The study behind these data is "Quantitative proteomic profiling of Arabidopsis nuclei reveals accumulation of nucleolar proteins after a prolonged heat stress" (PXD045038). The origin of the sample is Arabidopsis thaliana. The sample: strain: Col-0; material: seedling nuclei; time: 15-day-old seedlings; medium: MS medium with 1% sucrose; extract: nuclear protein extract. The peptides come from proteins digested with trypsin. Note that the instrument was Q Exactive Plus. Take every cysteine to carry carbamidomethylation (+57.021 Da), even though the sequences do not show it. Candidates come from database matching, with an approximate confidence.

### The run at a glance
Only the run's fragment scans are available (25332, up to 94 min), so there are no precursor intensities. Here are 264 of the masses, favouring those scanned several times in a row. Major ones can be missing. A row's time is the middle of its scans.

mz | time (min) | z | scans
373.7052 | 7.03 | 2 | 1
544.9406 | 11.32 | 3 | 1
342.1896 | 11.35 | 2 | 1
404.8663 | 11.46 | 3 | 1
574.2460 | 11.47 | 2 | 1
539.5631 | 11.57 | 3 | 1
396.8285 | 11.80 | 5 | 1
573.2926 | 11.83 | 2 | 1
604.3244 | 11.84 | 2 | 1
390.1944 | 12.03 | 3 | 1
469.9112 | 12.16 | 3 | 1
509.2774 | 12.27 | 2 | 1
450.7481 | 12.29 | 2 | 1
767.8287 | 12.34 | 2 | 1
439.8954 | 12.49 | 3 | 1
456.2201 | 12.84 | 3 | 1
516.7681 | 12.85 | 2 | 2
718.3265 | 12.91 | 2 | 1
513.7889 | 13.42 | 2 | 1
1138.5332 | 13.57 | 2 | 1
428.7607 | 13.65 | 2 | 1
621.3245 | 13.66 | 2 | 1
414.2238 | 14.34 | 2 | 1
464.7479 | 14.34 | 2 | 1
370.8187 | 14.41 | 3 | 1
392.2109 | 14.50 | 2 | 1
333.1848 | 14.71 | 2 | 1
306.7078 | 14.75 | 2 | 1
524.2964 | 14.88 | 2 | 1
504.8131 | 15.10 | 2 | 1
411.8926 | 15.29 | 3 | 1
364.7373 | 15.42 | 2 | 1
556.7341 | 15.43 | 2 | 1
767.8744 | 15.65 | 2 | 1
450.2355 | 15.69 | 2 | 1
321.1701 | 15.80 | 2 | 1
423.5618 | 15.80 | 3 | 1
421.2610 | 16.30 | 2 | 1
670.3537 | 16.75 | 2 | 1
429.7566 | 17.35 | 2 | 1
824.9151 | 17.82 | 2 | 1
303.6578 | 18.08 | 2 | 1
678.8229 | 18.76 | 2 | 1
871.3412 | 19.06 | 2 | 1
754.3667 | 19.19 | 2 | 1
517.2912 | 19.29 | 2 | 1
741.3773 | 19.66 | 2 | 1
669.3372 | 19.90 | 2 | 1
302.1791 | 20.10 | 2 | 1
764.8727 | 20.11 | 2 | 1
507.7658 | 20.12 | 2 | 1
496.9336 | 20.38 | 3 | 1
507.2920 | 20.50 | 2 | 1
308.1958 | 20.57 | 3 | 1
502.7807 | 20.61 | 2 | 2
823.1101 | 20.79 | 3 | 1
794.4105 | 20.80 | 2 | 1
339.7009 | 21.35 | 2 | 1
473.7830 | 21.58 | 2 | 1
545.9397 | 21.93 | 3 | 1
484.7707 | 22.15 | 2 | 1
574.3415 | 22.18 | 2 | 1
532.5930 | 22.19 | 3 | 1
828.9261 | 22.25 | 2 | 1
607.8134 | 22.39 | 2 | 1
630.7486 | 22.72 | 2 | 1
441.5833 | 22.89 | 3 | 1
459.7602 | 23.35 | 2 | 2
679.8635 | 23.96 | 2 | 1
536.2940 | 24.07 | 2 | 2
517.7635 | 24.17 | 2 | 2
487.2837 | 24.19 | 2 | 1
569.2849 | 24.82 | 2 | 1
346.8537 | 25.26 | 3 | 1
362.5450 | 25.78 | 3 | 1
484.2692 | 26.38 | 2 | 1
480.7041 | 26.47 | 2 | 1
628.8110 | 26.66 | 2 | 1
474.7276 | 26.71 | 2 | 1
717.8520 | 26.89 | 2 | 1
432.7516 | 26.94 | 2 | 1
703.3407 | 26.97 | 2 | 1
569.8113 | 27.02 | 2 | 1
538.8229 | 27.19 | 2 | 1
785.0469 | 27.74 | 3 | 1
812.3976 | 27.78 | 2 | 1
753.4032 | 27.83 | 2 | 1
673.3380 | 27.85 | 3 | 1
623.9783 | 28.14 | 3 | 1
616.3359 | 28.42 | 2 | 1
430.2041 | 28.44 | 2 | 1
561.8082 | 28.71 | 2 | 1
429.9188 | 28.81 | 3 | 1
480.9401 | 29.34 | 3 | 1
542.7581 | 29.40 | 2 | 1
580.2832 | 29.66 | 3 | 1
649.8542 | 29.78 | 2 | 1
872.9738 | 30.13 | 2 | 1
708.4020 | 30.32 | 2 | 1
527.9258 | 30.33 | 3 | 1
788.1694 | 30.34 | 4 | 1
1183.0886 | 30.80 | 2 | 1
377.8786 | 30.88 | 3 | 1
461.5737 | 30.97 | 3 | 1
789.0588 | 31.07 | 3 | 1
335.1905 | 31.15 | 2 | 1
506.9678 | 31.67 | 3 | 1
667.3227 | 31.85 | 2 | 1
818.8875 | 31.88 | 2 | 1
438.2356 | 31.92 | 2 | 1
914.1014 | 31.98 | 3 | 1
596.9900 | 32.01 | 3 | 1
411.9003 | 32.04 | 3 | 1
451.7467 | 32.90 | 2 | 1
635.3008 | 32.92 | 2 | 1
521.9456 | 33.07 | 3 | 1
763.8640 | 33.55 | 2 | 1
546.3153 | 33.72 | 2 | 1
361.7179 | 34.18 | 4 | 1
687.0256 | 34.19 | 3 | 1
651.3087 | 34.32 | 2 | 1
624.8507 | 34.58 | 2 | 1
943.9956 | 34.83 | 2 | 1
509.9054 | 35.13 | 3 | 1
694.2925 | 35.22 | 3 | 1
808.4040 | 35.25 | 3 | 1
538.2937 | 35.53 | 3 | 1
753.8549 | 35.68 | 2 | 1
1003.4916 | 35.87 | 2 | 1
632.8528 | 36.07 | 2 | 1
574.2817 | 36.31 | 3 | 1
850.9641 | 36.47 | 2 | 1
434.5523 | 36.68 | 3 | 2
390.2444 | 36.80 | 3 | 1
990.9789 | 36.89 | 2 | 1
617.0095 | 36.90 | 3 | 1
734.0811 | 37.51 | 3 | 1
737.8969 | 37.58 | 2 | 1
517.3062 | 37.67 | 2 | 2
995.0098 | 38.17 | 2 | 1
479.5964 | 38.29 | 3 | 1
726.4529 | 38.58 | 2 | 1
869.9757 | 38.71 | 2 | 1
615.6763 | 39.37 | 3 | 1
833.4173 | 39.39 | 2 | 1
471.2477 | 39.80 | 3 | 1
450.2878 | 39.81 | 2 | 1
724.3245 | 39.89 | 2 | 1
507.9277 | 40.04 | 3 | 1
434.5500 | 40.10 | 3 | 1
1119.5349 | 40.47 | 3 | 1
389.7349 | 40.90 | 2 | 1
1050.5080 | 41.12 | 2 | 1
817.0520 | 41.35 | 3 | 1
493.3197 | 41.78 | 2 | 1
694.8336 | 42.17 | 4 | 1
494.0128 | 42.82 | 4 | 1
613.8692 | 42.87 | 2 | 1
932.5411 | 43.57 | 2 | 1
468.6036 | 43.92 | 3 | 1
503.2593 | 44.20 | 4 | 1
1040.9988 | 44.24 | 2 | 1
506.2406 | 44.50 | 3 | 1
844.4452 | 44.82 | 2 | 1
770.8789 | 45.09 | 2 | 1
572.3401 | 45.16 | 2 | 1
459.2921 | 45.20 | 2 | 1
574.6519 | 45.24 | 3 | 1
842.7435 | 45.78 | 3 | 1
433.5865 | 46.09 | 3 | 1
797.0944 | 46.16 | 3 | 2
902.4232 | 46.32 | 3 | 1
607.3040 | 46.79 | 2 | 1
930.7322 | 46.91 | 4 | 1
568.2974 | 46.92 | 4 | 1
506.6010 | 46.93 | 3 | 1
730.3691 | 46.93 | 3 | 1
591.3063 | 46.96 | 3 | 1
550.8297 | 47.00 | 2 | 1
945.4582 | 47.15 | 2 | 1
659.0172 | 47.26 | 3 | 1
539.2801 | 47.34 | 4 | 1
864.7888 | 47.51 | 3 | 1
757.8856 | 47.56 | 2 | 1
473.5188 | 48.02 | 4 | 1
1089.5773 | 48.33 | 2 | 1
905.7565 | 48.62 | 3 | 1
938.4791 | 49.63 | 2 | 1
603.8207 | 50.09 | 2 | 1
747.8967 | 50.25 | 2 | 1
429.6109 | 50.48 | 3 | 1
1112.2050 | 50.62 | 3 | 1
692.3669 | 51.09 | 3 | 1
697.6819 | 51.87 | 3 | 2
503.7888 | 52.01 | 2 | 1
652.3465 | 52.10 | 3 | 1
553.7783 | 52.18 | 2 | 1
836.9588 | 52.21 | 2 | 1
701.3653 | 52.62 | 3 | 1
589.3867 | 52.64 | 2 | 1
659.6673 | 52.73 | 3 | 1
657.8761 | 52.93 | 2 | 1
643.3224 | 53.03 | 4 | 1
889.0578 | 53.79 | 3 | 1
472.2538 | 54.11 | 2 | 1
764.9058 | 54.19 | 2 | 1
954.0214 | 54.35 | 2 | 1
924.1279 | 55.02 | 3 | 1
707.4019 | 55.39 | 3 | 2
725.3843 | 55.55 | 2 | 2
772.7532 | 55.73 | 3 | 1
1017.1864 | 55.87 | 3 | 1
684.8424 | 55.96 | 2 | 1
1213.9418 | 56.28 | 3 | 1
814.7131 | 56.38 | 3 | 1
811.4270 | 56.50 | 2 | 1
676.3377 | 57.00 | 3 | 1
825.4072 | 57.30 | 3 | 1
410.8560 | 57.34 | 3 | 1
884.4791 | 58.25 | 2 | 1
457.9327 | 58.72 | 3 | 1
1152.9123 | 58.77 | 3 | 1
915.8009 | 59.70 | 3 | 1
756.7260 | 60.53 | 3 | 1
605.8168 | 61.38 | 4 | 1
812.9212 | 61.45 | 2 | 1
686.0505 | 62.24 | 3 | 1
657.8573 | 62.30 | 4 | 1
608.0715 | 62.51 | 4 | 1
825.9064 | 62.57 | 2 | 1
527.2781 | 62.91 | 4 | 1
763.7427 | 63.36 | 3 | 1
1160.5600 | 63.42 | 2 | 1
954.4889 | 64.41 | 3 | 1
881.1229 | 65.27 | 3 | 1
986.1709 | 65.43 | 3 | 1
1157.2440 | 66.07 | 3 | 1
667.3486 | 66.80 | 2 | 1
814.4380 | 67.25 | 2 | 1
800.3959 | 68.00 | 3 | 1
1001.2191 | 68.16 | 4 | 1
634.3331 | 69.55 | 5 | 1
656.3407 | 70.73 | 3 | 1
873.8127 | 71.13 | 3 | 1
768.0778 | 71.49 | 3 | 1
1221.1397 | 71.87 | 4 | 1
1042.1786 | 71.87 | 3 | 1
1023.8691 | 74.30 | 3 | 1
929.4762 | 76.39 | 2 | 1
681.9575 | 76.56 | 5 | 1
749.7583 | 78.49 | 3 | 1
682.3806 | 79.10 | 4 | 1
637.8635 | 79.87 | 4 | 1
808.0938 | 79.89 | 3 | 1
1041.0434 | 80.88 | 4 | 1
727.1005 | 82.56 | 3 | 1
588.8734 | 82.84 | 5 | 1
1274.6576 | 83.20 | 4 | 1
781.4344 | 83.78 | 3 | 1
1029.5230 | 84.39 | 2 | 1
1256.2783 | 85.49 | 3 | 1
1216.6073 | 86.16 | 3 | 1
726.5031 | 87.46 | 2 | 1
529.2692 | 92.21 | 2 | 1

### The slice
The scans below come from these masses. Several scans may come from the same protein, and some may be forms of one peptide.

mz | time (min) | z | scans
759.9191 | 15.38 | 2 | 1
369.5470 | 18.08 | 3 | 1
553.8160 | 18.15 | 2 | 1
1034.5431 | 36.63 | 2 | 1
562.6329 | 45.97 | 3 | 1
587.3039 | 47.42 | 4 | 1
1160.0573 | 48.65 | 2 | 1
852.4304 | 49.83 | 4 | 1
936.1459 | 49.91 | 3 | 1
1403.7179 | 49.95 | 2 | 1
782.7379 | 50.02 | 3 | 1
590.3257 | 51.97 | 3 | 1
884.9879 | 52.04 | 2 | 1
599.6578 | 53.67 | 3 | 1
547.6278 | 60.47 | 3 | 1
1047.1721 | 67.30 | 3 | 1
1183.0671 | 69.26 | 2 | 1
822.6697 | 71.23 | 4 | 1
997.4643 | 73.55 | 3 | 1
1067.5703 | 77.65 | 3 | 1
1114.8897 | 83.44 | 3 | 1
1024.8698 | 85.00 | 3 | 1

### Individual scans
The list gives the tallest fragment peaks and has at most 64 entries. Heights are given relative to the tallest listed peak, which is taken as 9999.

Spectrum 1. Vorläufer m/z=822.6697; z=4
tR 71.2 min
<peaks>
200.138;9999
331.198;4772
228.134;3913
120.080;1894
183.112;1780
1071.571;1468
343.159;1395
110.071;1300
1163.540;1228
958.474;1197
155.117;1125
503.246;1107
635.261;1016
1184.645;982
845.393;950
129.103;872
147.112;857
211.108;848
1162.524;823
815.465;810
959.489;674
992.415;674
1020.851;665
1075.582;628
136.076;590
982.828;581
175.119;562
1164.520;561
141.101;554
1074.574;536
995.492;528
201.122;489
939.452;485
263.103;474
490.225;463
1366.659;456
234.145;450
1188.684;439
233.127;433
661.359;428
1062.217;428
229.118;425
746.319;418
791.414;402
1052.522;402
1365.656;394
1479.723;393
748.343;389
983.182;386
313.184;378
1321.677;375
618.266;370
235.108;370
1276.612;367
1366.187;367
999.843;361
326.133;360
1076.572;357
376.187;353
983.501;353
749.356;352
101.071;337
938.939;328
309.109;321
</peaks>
Possible identities:
1) NLDFLEM(+15.99)WRPFLQPYHLIIVQDGDPSK (prob. 99%)
Source protein: UDP-arabinopyranose mutase 1 (RGP1, Q9SRT9) (or a close relative)
Fragment assignments:
ion	m/z
immonium Q	101.071
immonium H	110.071
immonium F	120.080
y1-H2O	129.103
immonium Y	136.076
y1	147.112
a2	200.138
int(LD-CO)	201.122
b2-NH3	211.108
b2	228.134
int(LD)	229.118
y2	234.145
int(DF-CO)	235.108
int(DF)	263.103
y3-H2O	313.184
b3-NH3	326.133
y3	331.198
b3	343.159
int(LDF)	376.187
b4	490.225
y5	503.246
y6	618.266
y12++	661.359
y7	746.319
y14++	791.414
y8	845.393
y9	958.474
y25+++	1020.851
b16++	1052.522
y10	1071.571
y11	1184.645
Probable co-eluting peptide: YKELQDIIAILGLDELSEEDR, charge 3, m/z 821.43; its peaks: y1 175.119, y5 635.261, y6 748.343, y8 992.415, b9 1074.574, y10 1162.524

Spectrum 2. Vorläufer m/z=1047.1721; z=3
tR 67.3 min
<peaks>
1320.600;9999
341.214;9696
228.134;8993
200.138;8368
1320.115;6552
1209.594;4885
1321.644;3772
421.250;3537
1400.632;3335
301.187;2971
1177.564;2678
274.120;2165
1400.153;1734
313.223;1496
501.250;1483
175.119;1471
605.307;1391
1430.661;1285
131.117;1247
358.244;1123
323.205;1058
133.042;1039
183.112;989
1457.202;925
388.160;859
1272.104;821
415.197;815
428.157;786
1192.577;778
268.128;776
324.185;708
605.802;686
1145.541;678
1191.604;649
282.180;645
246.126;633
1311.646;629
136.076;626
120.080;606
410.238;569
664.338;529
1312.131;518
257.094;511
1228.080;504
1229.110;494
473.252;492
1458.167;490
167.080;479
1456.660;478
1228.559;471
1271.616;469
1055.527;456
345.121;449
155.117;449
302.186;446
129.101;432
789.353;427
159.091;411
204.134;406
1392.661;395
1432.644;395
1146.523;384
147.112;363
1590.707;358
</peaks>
Possible identities:
1) NLLCPSTPFFFNTLYDPYREGADFVR (prob. 90%)
Source protein: UDP-arabinopyranose mutase 1 (RGP1, Q9SRT9)
Fragment assignments:
ion	m/z
immonium F	120.080
immonium C(cam)	133.042
immonium Y	136.076
y1	175.119
a2	200.138
b2	228.134
int(LC-CO)	246.126
int(LC)	274.120
a3	313.223
b3-H2O	323.205
b3-NH3	324.185
b3	341.214
int(CPS)	345.121
y3	421.250
a4	473.252
b4	501.250
y10++	605.307
y6	664.338
b10	1177.564
y10-H2O	1191.604
y10-NH3	1192.577
y10	1209.594
y20++	1228.080
y21++	1271.616
y22++	1320.115
y23++	1400.153
y24++	1456.660

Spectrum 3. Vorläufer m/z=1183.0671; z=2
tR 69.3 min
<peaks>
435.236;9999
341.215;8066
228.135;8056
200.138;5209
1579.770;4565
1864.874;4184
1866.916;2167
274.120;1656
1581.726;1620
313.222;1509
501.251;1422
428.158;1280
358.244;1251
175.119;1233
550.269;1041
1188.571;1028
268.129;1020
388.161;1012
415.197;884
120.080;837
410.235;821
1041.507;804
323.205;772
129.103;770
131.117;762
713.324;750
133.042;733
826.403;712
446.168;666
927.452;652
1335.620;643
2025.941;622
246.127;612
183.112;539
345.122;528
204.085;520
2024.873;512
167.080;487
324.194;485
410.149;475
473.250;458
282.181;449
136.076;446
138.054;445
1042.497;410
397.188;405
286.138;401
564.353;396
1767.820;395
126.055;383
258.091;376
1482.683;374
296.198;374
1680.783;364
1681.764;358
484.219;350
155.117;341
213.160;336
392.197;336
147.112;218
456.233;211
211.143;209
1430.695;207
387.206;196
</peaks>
Against scan 2, this peptide measures about 774.37 Da lighter. Recurring here: that scan's b2, b3, b4 and y1.
Possible identities:
1) NLLCPSTPFFFNTLYDPYR (prob. 99%)
Source protein: UDP-arabinopyranose mutase 1 (RGP1, Q9SRT9)
Fragment assignments:
ion	m/z
immonium F	120.080
immonium C(cam)	133.042
immonium Y	136.076
y1	175.119
a2	200.138
b2	228.135
int(LC-CO)	246.127
int(CP)	258.091
int(PST-H2O)	268.129
int(LC)	274.120
int(PST)	286.138
a3	313.222
b3-H2O	323.205
b3-NH3	324.194
b3	341.215
int(CPS)	345.122
int(LLC)	387.206
int(PFF)	392.197
y3	435.236
int(CPST)	446.168
a4	473.250
b4-NH3	484.219
b4	501.251
y4	550.269
y5	713.324
y6	826.403
y7	927.452
y8	1041.507
y9	1188.571
y10	1335.620
y11	1482.683
y12	1579.770
y13	1680.783
y14	1767.820
y15	1864.874

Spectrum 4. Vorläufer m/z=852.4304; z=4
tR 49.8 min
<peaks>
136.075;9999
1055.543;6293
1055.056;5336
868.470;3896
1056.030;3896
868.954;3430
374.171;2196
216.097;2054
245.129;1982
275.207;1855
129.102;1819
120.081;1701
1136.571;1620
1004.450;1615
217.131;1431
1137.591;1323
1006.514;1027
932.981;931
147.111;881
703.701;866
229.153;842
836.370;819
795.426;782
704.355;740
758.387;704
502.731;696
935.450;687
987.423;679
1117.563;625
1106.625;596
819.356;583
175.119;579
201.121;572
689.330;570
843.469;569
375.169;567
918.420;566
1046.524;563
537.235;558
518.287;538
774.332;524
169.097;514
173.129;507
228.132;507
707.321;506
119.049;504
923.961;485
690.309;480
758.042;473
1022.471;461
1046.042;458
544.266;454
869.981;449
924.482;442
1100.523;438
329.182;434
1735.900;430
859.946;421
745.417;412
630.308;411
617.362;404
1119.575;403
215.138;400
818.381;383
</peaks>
Possible identities:
1) TNLNTYEVSIYPFEPSTDTKFTLQVQDKK (prob. 99%)
Source protein: Jacalin-related lectin 34 (JAL34, O04310)
Fragment assignments:
ion	m/z
immonium F	120.081
y1-H2O	129.102
immonium Y	136.075
y1	147.111
int(SI-CO)	173.129
int(SI)	201.121
int(TL)	215.138
b2	216.097
int(PF-CO)	217.131
int(NL)	228.132
int(PF)	245.129
y2	275.207
b3	329.182
int(PFE)	374.171
y4	518.287
int(YPFE)	537.235
b5	544.266
y5	617.362
int(PSTDTK)	630.308
b6-H2O	689.330
b6-NH3	690.309
y18+++	703.701
b6	707.321
y6	745.417
y19+++	758.042
b7-H2O	818.381
b7-NH3	819.356
b7	836.370
y15-NH3++	859.946
y15++	868.470
b8-NH3	918.420
y16-H2O++	923.961
y16-NH3++	924.482
y16++	932.981
b8	935.450
b9-H2O	1004.450
y17++	1006.514
b9	1022.471
y18-H2O++	1046.042
y18-NH3++	1046.524
y18++	1055.056
y9	1106.625
b10-H2O	1117.563
y19++	1136.571
y15	1735.900

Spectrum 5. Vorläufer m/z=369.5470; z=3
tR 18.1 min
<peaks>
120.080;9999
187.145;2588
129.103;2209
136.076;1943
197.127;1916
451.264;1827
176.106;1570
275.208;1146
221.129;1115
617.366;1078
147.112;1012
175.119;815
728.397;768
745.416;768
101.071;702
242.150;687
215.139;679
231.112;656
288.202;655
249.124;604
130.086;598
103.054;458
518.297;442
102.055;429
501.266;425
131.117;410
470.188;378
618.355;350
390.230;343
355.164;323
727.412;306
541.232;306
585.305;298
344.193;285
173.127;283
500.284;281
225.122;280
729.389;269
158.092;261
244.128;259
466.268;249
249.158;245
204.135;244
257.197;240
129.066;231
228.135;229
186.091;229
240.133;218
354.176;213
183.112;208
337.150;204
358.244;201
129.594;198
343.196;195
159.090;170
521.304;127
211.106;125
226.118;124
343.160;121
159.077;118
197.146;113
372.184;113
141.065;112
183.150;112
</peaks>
Against scan 4, the neutral mass is about 2300.07 Da lighter. The peaks in common include that scan's y1, y2, y4, y5 and y6.
Possible identities:
1) FTLQVQDKK (prob. 99%)
Source protein: Jacalin-related lectin 34 (JAL34, O04310) (or a close relative)
Fragment assignments:
ion	m/z
immonium Q	101.071
immonium F	120.080
y1-H2O	129.103
y2-NH3++	129.594
y1-NH3	130.086
y1	147.112
int(TL-CO)	187.145
int(TL-H2O)	197.127
int(TL)	215.139
a2	221.129
int(QV)	228.135
b2-H2O	231.112
int(LQ)	242.150
int(DK)	244.128
b2	249.124
y2-H2O	257.197
y2	275.208
int(VQD)	343.160
int(TLQ)	343.196
b3-H2O	344.193
y3	390.230
y4-H2O	500.284
y4-NH3	501.266
y4	518.297
y5	617.366
y6-H2O	727.412
y6-NH3	728.397
y6	745.416

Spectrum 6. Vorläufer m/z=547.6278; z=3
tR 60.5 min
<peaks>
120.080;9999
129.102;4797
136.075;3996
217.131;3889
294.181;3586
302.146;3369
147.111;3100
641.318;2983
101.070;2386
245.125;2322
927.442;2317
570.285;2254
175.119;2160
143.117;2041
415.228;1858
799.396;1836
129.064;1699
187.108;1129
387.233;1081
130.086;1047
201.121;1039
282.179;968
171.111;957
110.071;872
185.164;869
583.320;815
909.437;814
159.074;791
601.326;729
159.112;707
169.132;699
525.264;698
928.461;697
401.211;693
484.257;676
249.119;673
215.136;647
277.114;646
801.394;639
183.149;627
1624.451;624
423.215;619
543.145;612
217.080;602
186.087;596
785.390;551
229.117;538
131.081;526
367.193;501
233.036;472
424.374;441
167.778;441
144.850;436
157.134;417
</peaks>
Possible identities:
1) VSIPFGIGAGTAFEFK (prob. 99%)
Source protein: Jacalin-related lectin 34 (JAL34, O04310)
Fragment assignments:
ion	m/z
int(GA-CO)	101.070
immonium F	120.080
int(GA)	129.064
y1-H2O	129.102
y1-NH3	130.086
int(GT-CO)	131.081
int(GI-CO)	143.117
y1	147.111
int(GT)	159.074
a2	159.112
int(GI)	171.111
int(GAG)	186.087
b2	187.108
int(SI)	201.121
int(PF-CO)	217.131
int(PF)	245.125
int(FE-CO)	249.119
int(FE)	277.114
b3-H2O	282.179
y2	294.181
int(PFG)	302.146
int(IPFG)	415.228
y3	423.215
y4	570.285
b6-H2O	583.320
b6	601.326
y5	641.318
y7	799.396
y9-H2O	909.437
y9	927.442

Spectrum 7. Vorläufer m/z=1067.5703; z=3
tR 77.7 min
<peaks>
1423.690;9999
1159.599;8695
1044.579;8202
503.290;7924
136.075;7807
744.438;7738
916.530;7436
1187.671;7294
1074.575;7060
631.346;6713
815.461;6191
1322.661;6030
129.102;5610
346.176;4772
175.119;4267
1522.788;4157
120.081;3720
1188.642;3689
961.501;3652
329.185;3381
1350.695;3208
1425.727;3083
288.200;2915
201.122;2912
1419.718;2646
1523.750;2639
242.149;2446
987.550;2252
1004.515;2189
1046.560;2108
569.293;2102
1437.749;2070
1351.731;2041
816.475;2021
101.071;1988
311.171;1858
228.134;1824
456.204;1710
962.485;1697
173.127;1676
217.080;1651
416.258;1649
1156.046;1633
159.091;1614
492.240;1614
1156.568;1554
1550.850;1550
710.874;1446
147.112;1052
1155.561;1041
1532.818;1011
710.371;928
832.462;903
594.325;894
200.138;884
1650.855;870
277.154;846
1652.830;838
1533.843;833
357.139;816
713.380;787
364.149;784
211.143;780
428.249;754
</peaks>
Possible identities:
1) KVQLTFDEIIYSIQVTYDGATALQSQLR (prob. 99%)
Source protein: Jacalin-related lectin 34 (JAL34, O04310)
Fragment assignments:
ion	m/z
immonium Q	101.071
immonium F	120.081
immonium Y	136.075
int(SI-CO)	173.127
y1	175.119
int(VQ-CO)	200.138
int(SI)	201.122
b2-NH3	211.143
int(VQ)	228.134
int(QL)	242.149
int(IY)	277.154
y2	288.200
int(TFD)	364.149
y3	416.258
int(SIQV)	428.249
int(YSIQ)	492.240
y4	503.290
b10++	594.325
y5	631.346
b12-H2O++	710.371
b12-NH3++	710.874
y6	744.438
y7	815.461
b7	832.462
y8	916.530
b8	961.501
y9	987.550
y10	1044.579
b9	1074.575
y11	1159.599
b10	1187.671
y12	1322.661
b11	1350.695
b12-H2O	1419.718
y13	1423.690
b12	1437.749
y14	1522.788
b13-H2O	1532.818
b13-NH3	1533.843
b13	1550.850
y15	1650.855

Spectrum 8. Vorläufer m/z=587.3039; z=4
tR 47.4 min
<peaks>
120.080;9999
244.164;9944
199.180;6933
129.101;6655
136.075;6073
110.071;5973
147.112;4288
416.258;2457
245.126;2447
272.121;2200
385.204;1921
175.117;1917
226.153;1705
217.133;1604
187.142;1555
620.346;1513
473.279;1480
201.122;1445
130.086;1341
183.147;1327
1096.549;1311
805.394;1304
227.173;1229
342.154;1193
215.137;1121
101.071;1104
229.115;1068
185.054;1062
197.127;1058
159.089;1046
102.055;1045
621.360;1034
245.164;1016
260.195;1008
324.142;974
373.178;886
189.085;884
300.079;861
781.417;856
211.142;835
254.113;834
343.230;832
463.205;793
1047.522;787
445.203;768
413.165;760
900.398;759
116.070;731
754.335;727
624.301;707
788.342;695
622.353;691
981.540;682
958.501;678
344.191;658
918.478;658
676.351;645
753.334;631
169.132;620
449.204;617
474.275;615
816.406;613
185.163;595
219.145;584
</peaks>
Possible identities:
1) IIGFHGFAGNHVN(+0.98)SIGAYFVPK (prob. 80%)
2) IIGFHGFAGN(+0.98)HVNSIGAYFVPK (prob. 5%)
3) anything else (prob. 15%)
Source protein: Jacalin-related lectin 34 (JAL34, O04310)
Fragment assignments, taking the likeliest candidate:
ion	m/z
immonium H	110.071
immonium F	120.080
y1-H2O	129.101
y1-NH3	130.086
immonium Y	136.075
y1	147.112
int(VP-CO)	169.132
int(VP)	197.127
a2	199.180
int(SI)	201.122
y2-H2O	226.153
b2	227.173
y2	244.164
int(GFH)	342.154
y3	343.230
int(FVP)	344.191
y7	781.417
y9	981.540
y10	1096.549

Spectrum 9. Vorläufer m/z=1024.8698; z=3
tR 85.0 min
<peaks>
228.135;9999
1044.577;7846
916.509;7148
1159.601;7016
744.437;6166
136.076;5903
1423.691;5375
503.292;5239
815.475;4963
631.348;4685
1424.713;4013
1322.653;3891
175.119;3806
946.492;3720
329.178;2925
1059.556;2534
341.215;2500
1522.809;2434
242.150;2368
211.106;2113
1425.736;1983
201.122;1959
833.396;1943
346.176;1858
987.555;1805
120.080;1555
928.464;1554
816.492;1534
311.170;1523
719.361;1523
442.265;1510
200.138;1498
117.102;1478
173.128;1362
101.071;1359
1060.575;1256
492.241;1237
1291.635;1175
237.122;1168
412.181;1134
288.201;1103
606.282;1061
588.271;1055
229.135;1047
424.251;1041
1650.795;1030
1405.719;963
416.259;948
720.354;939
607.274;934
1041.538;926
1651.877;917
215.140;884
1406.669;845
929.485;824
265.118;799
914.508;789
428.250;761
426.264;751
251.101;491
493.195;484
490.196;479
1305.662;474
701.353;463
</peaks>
Relative to scan 7, this peptide measures about 128.10 Da lighter. Shared peaks include scan 7's y7, y8, y9, y10, y11, y12, y13 and y14. Moved by the same mass: that scan's b8 to 833.396 (b7 here), b9 to 946.492 (b8 here), b10 to 1059.556 (b9 here).
Possible identities:
1) VQLTFDEIIYSIQVTYDGATALQSQLR (prob. 99%)
Source protein: Jacalin-related lectin 34 (JAL34, O04310)
Fragment assignments:
ion	m/z
immonium Q	101.071
immonium F	120.080
immonium Y	136.076
int(SI-CO)	173.128
y1	175.119
a2	200.138
int(SI)	201.122
b2-NH3	211.106
int(LT)	215.140
b2	228.135
int(TY-CO)	237.122
int(QL)	242.150
int(YS)	251.101
int(TY)	265.118
y2	288.201
int(SIQ-H2O)	311.170
int(SIQ)	329.178
b3	341.215
y3	416.259
b4-H2O	424.251
int(SIQV)	428.250
b4	442.265
int(YSIQ)	492.241
int(TFDE)	493.195
y4	503.292
y5	631.348
y6	744.437
y7	815.475
b7	833.396
y8	916.509
b8-H2O	928.464
b8	946.492
y9	987.555
y10	1044.577
b9	1059.556
y11	1159.601
b11-H2O	1291.635
y12-NH3	1305.662
y12	1322.653
b12-NH3	1405.719
y13-NH3	1406.669
y13	1423.691
y14	1522.809

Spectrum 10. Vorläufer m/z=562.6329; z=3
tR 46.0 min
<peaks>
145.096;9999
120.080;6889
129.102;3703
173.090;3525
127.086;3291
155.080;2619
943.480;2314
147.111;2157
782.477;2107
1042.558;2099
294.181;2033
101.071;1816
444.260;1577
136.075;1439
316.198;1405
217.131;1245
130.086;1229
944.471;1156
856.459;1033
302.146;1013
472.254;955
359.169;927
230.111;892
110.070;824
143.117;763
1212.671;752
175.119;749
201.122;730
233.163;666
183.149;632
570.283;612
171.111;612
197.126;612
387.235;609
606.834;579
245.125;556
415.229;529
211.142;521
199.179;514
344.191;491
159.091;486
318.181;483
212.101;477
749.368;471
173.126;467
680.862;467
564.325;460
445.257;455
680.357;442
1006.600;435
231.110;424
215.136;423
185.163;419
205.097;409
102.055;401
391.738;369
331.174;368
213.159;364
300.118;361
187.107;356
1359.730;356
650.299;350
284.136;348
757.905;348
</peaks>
Possible identities:
1) TAGPFGIVSGTKFEFK (prob. 99%)
Source protein: Jacalin-related lectin 34 (JAL34, O04310)
Fragment assignments:
ion	m/z
immonium E	102.055
immonium F	120.080
y1-H2O	129.102
y1-NH3	130.086
int(GI-CO)	143.117
a2	145.096
y1	147.111
b2-H2O	155.080
int(GI)	171.111
b2	173.090
int(IV-CO)	185.163
int(VS)	187.107
int(FG)	205.097
b3-H2O	212.101
int(IV)	213.159
b3	230.111
y2	294.181
int(FGI)	318.181
int(GPFG)	359.169
y8++	472.254
y4	570.283
y11++	606.834
y12++	680.357
y12++ isotope	680.862
y7	856.459
y8	943.480
y9	1042.558
y11	1212.671
y12	1359.730

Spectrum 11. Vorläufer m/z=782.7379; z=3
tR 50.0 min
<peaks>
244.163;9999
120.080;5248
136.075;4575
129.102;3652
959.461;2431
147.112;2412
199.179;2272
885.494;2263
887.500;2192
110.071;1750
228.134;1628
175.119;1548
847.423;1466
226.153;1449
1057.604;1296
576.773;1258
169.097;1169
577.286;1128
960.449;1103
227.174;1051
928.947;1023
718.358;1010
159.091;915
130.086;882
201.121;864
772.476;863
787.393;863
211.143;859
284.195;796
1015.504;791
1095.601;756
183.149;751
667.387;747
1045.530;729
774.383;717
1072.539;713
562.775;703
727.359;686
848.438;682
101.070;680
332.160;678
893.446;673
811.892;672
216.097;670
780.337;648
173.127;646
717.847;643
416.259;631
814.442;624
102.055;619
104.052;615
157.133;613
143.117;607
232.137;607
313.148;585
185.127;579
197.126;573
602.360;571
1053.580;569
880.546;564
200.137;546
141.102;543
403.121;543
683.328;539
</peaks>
Possible identities:
1) IIGFHGFAGN(+0.98)HVNSIGAYFVPK (prob. 80%)
2) anything else (prob. 20%)
Source protein: Jacalin-related lectin 34 (JAL34, O04310), if the peptide is right
Fragment assignments:
ion	m/z
immonium H	110.071
immonium F	120.080
y1-H2O	129.102
y1-NH3	130.086
immonium Y	136.075
y1	147.112
int(SI-CO)	173.127
int(VP)	197.126
a2	199.179
int(SI)	201.121
y2-H2O	226.153
b2	227.174
y2	244.163
b3	284.195
b11++	576.773
b13++	683.328
b14-H2O++	717.847
b15-H2O++	774.383
b16++	811.892
b17++	847.423
b18++	928.947
b10	1015.504
y10	1095.601

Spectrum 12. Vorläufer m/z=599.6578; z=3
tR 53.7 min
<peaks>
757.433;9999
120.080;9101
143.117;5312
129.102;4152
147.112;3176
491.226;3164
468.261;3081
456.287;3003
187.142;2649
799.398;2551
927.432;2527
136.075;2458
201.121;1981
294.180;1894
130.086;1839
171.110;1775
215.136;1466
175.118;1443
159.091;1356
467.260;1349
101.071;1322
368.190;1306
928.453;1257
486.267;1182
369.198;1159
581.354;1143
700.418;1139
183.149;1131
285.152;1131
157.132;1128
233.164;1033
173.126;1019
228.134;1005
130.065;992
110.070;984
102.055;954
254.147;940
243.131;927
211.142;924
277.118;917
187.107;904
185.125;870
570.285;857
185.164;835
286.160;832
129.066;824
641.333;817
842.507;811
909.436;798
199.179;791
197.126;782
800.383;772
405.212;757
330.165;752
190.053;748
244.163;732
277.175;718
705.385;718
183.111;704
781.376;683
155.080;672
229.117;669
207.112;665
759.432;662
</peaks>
Relative to scan 6, the neutral mass is about 156.09 Da heavier. Shared peaks include that scan's y1, y2, y4, y5 and y7. Moved by the same mass: scan 6's b6 to 757.433 (b7 here).
Possible identities:
1) RVSIPFGIGAGTAFEFK (prob. 90%)
Source protein: Jacalin-related lectin 34 (JAL34, O04310)
Fragment assignments:
ion	m/z
immonium E	102.055
b2-NH3++	120.080
y1-H2O	129.102
y1-NH3	130.086
y1	147.112
int(GIG)	228.134
b5++	277.175
y2	294.180
y3-H2O	405.212
b4	456.287
y4	570.285
y5	641.333
b6	700.418
b7	757.433
y7-H2O	781.376
y7	799.398
y9-H2O	909.436

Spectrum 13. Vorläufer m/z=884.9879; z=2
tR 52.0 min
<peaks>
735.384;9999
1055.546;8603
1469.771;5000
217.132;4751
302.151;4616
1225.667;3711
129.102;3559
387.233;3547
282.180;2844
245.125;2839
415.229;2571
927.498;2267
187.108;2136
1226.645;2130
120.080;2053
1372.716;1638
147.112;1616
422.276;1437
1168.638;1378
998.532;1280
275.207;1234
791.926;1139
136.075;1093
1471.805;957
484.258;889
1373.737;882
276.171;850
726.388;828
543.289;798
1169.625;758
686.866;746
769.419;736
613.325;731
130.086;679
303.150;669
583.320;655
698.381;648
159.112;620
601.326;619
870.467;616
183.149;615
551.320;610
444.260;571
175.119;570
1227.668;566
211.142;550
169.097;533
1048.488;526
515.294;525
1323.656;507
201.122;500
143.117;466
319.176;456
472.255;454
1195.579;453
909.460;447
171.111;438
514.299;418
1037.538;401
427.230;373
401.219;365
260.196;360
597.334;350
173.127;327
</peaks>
Relative to scan 6, the neutral mass is about 128.10 Da heavier. Shared peaks include scan 6's b2, b6 and y1. Moved by the same mass: scan 6's y2 to 422.276 (y3 here), y3 to 551.320 (y4 here), y4 to 698.381 (y5 here), y5 to 769.419 (y6 here), y7 to 927.498 (y8 here).
Possible identities:
1) VSIPFGIGAGTAFEFKK (prob. 99%)
Source protein: Jacalin-related lectin 34 (JAL34, O04310)
Fragment assignments:
ion	m/z
immonium F	120.080
y1-H2O	129.102
y1-NH3	130.086
int(GI-CO)	143.117
y1	147.112
a2	159.112
b2-H2O	169.097
int(GI)	171.111
int(SI-CO)	173.127
int(IP-CO)	183.149
b2	187.108
int(SI)	201.122
int(IP)	211.142
int(PF-CO)	217.132
int(PF)	245.125
y2	275.207
int(FK)	276.171
b3-H2O	282.180
int(PFG)	302.151
int(IPFG)	415.229
y3	422.276
int(PFGIG)	472.255
int(PFGIGA)	543.289
y4	551.320
b6-H2O	583.320
b6	601.326
y12++	613.325
y13++	686.866
y5	698.381
y14-H2O++	726.388
y14++	735.384
y6	769.419
y15++	791.926
y7	870.467
y8-H2O	909.460
y8	927.498
y9	998.532
y10-H2O	1037.538
y10	1055.546
y11	1168.638
y12	1225.667
y13	1372.716
y14	1469.771

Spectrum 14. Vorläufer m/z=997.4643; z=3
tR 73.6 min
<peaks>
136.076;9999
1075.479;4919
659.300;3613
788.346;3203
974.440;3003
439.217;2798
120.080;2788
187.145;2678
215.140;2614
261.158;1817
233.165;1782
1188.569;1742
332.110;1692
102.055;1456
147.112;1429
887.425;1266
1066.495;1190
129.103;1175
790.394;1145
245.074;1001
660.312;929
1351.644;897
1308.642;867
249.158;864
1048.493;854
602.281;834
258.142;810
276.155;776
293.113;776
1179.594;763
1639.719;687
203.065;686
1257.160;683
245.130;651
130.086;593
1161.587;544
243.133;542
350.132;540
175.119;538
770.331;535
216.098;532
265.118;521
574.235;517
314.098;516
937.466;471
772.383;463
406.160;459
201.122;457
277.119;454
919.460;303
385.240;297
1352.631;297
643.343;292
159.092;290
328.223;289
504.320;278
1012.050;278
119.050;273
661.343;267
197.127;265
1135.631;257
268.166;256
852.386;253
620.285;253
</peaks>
Possible identities:
1) TLLGFEEFELESDEYITSVEGYYEK (prob. 99%)
Source protein: Jacalin-related lectin 34 (JAL34, O04310)
Fragment assignments:
ion	m/z
immonium E	102.055
immonium F	120.080
y1-H2O	129.103
y1-NH3	130.086
immonium Y	136.076
y1	147.112
a2	187.145
b2-H2O	197.127
int(SD)	203.065
b2	215.140
int(EL)	243.133
int(DE)	245.074
y2-H2O	258.142
int(EY-CO)	265.118
y2	276.155
int(FE)	277.119
int(EY)	293.113
int(ESD-H2O)	314.098
b3	328.223
int(ESD)	332.110
int(EGY)	350.132
b4	385.240
int(FEE)	406.160
y3	439.217
y4	602.281
b6-H2O	643.343
y5	659.300
b6	661.343
y6-H2O	770.331
b7-H2O	772.383
y6	788.346
b7	790.394
y7	887.425
b8-H2O	919.460
b8	937.466
y8	974.440
b9-H2O	1048.493
b9	1066.495
y9	1075.479
b10-H2O	1161.587
b10	1179.594
y10	1188.569
b11	1308.642
y11	1351.644
b14	1639.719

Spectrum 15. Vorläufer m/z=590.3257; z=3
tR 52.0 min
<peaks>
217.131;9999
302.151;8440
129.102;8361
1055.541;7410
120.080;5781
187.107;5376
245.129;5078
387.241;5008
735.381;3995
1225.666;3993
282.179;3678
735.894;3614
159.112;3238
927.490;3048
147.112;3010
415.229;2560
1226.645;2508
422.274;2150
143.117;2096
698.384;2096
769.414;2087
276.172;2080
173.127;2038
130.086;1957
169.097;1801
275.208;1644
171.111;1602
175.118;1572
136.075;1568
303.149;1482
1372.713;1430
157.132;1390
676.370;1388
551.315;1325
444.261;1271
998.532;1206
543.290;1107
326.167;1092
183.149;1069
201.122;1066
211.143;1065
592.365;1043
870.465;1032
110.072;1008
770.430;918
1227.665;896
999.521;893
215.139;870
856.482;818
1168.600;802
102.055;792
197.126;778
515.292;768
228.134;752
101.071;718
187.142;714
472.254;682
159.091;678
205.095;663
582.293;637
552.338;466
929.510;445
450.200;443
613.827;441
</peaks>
Same neutral mass as scan 13, in a different charge state and at about the same time. Recurring here: that scan's y6, y7, y8, y9, y10, y12, y13 and y14++.
Possible identities:
1) VSIPFGIGAGTAFEFKK (prob. 99%)
Source protein: Jacalin-related lectin 34 (JAL34, O04310)
Fragment assignments:
ion	m/z
immonium E	102.055
immonium F	120.080
y1-H2O	129.102
y1-NH3	130.086
int(GI-CO)	143.117
y1	147.112
a2	159.112
b2-H2O	169.097
int(GI)	171.111
int(SI-CO)	173.127
int(IP-CO)	183.149
b2	187.107
int(SI)	201.122
int(FG)	205.095
int(IP)	211.143
int(PF-CO)	217.131
int(GIG)	228.134
int(PF)	245.129
y2	275.208
b3-H2O	282.179
int(PFG)	302.151
int(IPFG)	415.229
y3	422.274
int(PFGIG)	472.254
int(PFGIGA)	543.290
y4	551.315
y5	698.384
y14++	735.381
y6	769.414
y7	870.465
y8	927.490
y9	998.532
y10	1055.541
y12	1225.666
y13	1372.713

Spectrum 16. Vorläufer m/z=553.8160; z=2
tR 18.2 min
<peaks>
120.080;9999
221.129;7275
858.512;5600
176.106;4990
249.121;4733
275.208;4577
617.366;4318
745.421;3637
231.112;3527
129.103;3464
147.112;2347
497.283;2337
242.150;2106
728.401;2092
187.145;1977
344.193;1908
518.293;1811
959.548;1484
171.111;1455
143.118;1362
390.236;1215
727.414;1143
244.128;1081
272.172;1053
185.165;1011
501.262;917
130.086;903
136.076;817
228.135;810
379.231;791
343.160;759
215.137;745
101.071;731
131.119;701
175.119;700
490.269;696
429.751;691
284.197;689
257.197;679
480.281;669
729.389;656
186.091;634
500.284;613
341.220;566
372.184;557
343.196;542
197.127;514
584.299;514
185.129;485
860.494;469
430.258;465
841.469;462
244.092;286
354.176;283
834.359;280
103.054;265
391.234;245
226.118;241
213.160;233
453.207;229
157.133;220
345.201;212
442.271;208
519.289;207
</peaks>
The same neutral mass as scan 5, at another charge and at about the same time. Recurring here: that scan's b2, y1, y2, y3, y4, y5 and y6.
Possible identities:
1) FTLQVQDKK (prob. 99%)
Source protein: Jacalin-related lectin 34 (JAL34, O04310) (or a close relative)
Fragment assignments:
ion	m/z
immonium Q	101.071
immonium F	120.080
y1-H2O	129.103
y1-NH3	130.086
y1	147.112
a2	221.129
int(QV)	228.135
b2-H2O	231.112
int(LQ)	242.150
int(QD)	244.092
int(DK)	244.128
b2	249.121
y2-H2O	257.197
y2	275.208
int(LQV)	341.220
int(VQD)	343.160
int(TLQ)	343.196
b3-H2O	344.193
y3	390.236
y7++	429.751
y8++	480.281
b4	490.269
y4-H2O	500.284
y4-NH3	501.262
y4	518.293
y5	617.366
y6-H2O	727.414
y6-NH3	728.401
y6	745.421
y7-NH3	841.469
y7	858.512
y8	959.548

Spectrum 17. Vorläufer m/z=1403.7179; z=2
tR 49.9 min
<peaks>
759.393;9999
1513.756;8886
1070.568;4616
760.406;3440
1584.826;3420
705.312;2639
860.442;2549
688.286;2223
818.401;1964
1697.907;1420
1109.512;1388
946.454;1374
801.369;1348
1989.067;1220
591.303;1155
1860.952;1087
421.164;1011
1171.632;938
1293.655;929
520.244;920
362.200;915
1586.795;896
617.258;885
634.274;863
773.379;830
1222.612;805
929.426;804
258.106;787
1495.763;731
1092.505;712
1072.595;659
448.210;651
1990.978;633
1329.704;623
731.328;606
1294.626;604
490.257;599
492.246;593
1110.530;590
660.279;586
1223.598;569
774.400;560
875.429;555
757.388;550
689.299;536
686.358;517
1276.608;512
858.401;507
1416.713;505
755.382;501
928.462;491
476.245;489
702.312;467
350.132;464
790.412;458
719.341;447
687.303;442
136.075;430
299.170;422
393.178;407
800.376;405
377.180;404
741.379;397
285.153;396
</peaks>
Possible identities:
1) AGEYVNAIGAYLAPSGTTPLTPATQSQK (prob. 99%)
Source protein: Jacalin-related lectin 34 (JAL34, O04310)
Fragment assignments:
ion	m/z
immonium Y	136.075
b3	258.106
int(VNA)	285.153
int(NAI)	299.170
int(GEY)	350.132
y3	362.200
int(YVN)	377.180
b4	421.164
y4	490.257
b5	520.244
y5	591.303
b6-NH3	617.258
b6	634.274
b7-H2O	687.303
b7-NH3	688.286
b7	705.312
y7-H2O	741.379
y15++	757.388
y7	759.393
b8-H2O	800.376
b8-NH3	801.369
b8	818.401
b9-NH3	858.401
y8	860.442
b9	875.429
b10-H2O	928.462
b10-NH3	929.426
b10	946.454
y10	1070.568
b11-NH3	1092.505
b11	1109.512
y11	1171.632
b12	1222.612
b13-NH3	1276.608
b13	1293.655
y13	1329.704
y14	1416.713
y15-H2O	1495.763
y15	1513.756
y16	1584.826
y17	1697.907
y18	1860.952
y20	1989.067

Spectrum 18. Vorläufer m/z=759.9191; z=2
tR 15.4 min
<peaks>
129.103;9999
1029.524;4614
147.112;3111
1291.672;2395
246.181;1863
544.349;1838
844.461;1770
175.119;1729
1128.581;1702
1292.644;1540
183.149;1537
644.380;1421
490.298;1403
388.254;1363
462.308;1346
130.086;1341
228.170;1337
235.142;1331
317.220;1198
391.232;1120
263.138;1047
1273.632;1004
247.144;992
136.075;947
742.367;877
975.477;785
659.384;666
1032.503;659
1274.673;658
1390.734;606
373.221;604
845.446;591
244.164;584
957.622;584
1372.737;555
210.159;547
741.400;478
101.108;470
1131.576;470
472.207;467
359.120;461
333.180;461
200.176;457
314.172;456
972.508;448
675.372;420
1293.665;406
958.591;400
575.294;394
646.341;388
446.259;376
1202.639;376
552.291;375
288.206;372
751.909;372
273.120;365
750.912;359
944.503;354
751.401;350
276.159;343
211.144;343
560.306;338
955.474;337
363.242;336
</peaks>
Possible identities:
1) KVYVGQGQDGVAAVK (prob. 99%)
Source protein: Jacalin-related lectin 34 (JAL34, O04310)
Fragment assignments:
ion	m/z
a1	101.108
y1-H2O	129.103
y1-NH3	130.086
immonium Y	136.075
y1	147.112
a2	200.176
b2-H2O	210.159
b2-NH3	211.144
b2	228.170
int(VY-CO)	235.142
y2	246.181
int(VY)	263.138
y3	317.220
a3	363.242
b3-H2O	373.221
y4	388.254
b3	391.232
a4	462.308
b4	490.298
y6	544.349
y13++	646.341
y7	659.384
b6	675.372
precursor-H2O++	750.912
precursor-NH3++	751.401
precursor-NH3++ isotope	751.909
y9	844.461
y10-NH3	955.474
y10	972.508
b9	975.477
y11	1029.524
b10	1032.503
y12	1128.581
b11	1131.576
b12	1202.639
b13	1273.632
y13	1291.672
b14	1372.737
y14	1390.734

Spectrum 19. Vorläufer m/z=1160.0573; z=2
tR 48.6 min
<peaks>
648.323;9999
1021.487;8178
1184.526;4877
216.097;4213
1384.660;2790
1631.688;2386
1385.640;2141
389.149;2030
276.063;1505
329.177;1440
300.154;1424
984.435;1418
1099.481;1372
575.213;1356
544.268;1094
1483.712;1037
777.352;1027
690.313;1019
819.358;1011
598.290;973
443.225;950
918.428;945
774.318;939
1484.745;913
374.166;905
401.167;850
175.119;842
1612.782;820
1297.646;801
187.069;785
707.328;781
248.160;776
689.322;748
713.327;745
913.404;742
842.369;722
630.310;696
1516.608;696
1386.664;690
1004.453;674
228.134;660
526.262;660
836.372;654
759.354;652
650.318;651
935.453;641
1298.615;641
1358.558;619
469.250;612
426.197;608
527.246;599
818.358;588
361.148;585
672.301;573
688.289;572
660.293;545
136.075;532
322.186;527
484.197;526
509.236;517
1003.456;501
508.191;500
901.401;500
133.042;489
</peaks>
Against scan 4, the neutral mass is about 1087.59 Da lighter. The peaks in common include scan 4's b2, b3, b5, b6, b7 and b8. Moved by the same mass: scan 4's y15 to 648.323 (y6 here).
Possible identities:
1) TNLNTYEVSIYPFEPSTDTK (prob. 99%)
Source protein: Jacalin-related lectin 34 (JAL34, O04310)
Fragment assignments:
ion	m/z
immonium Y	136.075
b2	216.097
int(NL)	228.134
y2	248.160
b3	329.177
int(PSTD)	401.167
b4-NH3	426.197
b4	443.225
b5-H2O	526.262
b5-NH3	527.246
b5	544.268
y6-H2O	630.310
y6	648.323
b6-H2O	689.322
b6-NH3	690.313
b6	707.328
y7-H2O	759.354
y7	777.352
b7-H2O	818.358
b7-NH3	819.358
b7	836.372
b8-NH3	918.428
b8	935.453
y9-H2O	1003.456
b9-H2O	1004.453
y9	1021.487
y10	1184.526
y11	1297.646
b11	1298.615
y12	1384.660
y13	1483.712
y14	1612.782

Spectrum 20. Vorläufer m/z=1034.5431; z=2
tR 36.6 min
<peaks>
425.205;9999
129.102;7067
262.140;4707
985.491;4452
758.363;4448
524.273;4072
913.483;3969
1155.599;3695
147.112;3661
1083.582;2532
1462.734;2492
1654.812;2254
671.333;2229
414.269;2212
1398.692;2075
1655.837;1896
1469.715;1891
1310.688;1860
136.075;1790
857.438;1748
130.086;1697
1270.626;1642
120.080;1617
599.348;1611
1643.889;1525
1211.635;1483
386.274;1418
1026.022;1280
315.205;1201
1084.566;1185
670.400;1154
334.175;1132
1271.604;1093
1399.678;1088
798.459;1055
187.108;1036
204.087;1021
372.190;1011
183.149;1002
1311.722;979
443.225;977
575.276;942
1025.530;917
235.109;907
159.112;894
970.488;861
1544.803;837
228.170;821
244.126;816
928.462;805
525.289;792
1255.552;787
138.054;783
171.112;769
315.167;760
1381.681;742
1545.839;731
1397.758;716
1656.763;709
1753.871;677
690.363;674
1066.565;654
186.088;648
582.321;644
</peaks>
Possible identities:
1) KVSVGQAQDGIGAVSFVYDK (prob. 99%)
Source protein: Jacalin-related lectin 34 (JAL34, O04310)
Fragment assignments:
ion	m/z
immonium F	120.080
y1-H2O	129.102
y1-NH3	130.086
immonium Y	136.075
y1	147.112
int(VS-CO)	159.112
int(GI)	171.112
int(GQ)	186.088
int(VS)	187.108
b2	228.170
int(SF)	235.109
y2-H2O	244.126
y2	262.140
int(GAVS)	315.167
b3	315.205
int(VSF)	334.175
a4	386.274
b4	414.269
y3	425.205
y4	524.273
b6-NH3	582.321
b6	599.348
b7	670.400
y5	671.333
b15-H2O++	690.363
y6	758.363
b8	798.459
y7	857.438
b9	913.483
y8	928.462
b10	970.488
y9	985.491
precursor-H2O++	1025.530
precursor-NH3++	1026.022
b11-NH3	1066.565
b11	1083.582
y11	1155.599
b13	1211.635
y12	1270.626
b14	1310.688
y13-NH3	1381.681
b15	1397.758
y13	1398.692
y14	1469.715
b16	1544.803
b17	1643.889
y16	1654.812
y17	1753.871

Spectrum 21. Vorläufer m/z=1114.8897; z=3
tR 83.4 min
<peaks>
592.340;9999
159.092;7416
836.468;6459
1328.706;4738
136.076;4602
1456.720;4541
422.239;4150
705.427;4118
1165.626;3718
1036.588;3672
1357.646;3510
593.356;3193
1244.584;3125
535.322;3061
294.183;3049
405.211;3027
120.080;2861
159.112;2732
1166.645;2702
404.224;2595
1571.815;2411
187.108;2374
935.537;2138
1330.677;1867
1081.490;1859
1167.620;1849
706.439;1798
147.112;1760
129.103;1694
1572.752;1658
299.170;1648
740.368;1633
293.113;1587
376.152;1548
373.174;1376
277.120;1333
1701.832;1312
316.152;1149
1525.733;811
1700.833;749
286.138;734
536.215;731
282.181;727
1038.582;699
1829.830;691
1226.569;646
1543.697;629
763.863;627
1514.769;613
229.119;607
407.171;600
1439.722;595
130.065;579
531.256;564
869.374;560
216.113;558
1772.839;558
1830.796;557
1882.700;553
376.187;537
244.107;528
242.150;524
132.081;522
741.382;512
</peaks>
Possible identities:
1) EFVINHPDEYLVSVEGWYETVMLGIQFK (prob. 99%)
Source protein: Jacalin-related lectin 34 (JAL34, O04310)
Fragment assignments:
ion	m/z
immonium F	120.080
y1-H2O	129.103
immonium Y	136.076
y1	147.112
immonium W	159.092
int(VS-CO)	159.112
int(VS)	187.108
int(GW-CO)	216.113
int(VE)	229.119
int(IQ)	242.150
int(GW)	244.107
b2	277.120
int(VEG)	286.138
int(EY)	293.113
y2	294.183
int(GIQ)	299.170
int(SVE)	316.152
int(SVEG)	373.174
b3	376.187
y3-NH3	405.211
int(GWY)	407.171
y3	422.239
y4	535.322
int(EGWY)	536.215
y5	592.340
y6	705.427
b6	740.368
b13-NH3++	763.863
y7	836.468
y8	935.537
y9	1036.588
b9	1081.490
y10	1165.626
y11	1328.706
b11	1357.646
b12	1456.720
y12	1514.769
b13-H2O	1525.733
y13	1571.815
y14	1700.833
y14 isotope	1701.832

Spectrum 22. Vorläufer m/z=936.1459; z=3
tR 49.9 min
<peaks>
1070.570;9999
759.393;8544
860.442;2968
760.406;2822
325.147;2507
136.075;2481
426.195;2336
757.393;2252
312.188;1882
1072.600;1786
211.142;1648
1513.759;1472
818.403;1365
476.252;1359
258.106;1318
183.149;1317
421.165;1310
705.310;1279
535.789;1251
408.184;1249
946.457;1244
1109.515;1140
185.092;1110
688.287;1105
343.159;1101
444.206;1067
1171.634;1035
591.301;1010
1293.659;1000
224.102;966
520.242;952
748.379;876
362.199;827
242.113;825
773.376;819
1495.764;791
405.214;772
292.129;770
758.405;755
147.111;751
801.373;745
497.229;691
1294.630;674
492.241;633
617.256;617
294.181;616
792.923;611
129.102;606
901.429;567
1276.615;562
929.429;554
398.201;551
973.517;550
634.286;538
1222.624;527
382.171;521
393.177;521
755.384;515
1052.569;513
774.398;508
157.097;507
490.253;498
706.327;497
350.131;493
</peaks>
Same neutral mass as scan 17, in a different charge state and at about the same time. The peaks in common include scan 17's y4, y5, y7, y8, y10, y11, y15 and y15++.
Possible identities:
1) AGEYVNAIGAYLAPSGTTPLTPATQSQK (prob. 99%)
Source protein: Jacalin-related lectin 34 (JAL34, O04310)
Fragment assignments:
ion	m/z
y1-H2O	129.102
immonium Y	136.075
y1	147.111
int(PS-CO)	157.097
int(PL-CO)	183.149
int(PS)	185.092
int(PL)	211.142
int(PSG-H2O)	224.102
int(PSG)	242.113
b3	258.106
int(GAY)	292.129
int(TPL-H2O)	294.181
int(TPL)	312.188
int(PSGT)	343.159
int(GEY)	350.131
y3	362.199
int(PATQ)	398.201
b4	421.165
int(PSGTT)	444.206
y4	490.253
a5	492.241
b5	520.242
y10++	535.789
y5	591.301
b6-NH3	617.256
b6	634.286
b7-NH3	688.287
b7	705.310
y15-H2O++	748.379
y15++	757.393
y7	759.393
y16++	792.923
b8-NH3	801.373
b8	818.403
y8	860.442
b10-NH3	929.429
b10	946.457
y9	973.517
y10-H2O	1052.569
y10	1070.570
b11	1109.515
y11	1171.634
b12	1222.624
b13-NH3	1276.615
b13	1293.659
y15-H2O	1495.764
y15	1513.759

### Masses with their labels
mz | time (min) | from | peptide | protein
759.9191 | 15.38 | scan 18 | KVYVGQGQDGVAAVK | JAL34
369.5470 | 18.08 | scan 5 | FTLQVQDKK | JAL34 (or a close relative)
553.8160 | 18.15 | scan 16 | FTLQVQDKK | JAL34 (or a close relative)
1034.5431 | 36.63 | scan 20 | KVSVGQAQDGIGAVSFVYDK | JAL34
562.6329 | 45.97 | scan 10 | TAGPFGIVSGTKFEFK | JAL34
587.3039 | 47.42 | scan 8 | IIGFHGFAGNHVN(+0.98)SIGAYFVPK (site uncertain) | JAL34
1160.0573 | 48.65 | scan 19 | TNLNTYEVSIYPFEPSTDTK | JAL34
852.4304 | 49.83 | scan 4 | TNLNTYEVSIYPFEPSTDTKFTLQVQDKK | JAL34
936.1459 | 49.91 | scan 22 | AGEYVNAIGAYLAPSGTTPLTPATQSQK | JAL34
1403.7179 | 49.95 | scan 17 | AGEYVNAIGAYLAPSGTTPLTPATQSQK | JAL34
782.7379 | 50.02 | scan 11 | IIGFHGFAGN(+0.98)HVNSIGAYFVPK (uncertain) | JAL34, if the peptide is right
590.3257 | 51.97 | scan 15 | VSIPFGIGAGTAFEFKK | JAL34
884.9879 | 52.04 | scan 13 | VSIPFGIGAGTAFEFKK | JAL34
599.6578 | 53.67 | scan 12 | RVSIPFGIGAGTAFEFK | JAL34
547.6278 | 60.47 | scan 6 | VSIPFGIGAGTAFEFK | JAL34
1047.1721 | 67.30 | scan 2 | NLLCPSTPFFFNTLYDPYREGADFVR | RGP1
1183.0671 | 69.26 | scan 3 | NLLCPSTPFFFNTLYDPYR | RGP1
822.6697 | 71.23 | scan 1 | NLDFLEM(+15.99)WRPFLQPYHLIIVQDGDPSK | RGP1 (or a close relative)
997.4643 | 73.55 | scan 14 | TLLGFEEFELESDEYITSVEGYYEK | JAL34
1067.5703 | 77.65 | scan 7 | KVQLTFDEIIYSIQVTYDGATALQSQLR | JAL34
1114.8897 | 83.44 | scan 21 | EFVINHPDEYLVSVEGWYETVMLGIQFK | JAL34
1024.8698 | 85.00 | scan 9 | VQLTFDEIIYSIQVTYDGATALQSQLR | JAL34

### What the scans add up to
- Scans 1, 2 and 3: 3 peptides of UDP-arabinopyranose mutase 1 (RGP1, Q9SRT9). These scans cover residues 31-57 and 133-158 of its 357 residues. 1 of the peptides could also come from a close relative.
- Scans 4, 5, 6, 7, 8, 9, 10, 12, 13, 14, 15, 16, 17, 18, 19, 20, 21 and 22: 15 peptides of Jacalin-related lectin 34 (JAL34, O04310). These scans cover residues 13-40, 318-396, 430-444, 463-487, 507-522, 535-562, 584-603 and 660-677 of its 705 residues. 1 of the peptides could also come from a close relative. Scan 11 may belong here too.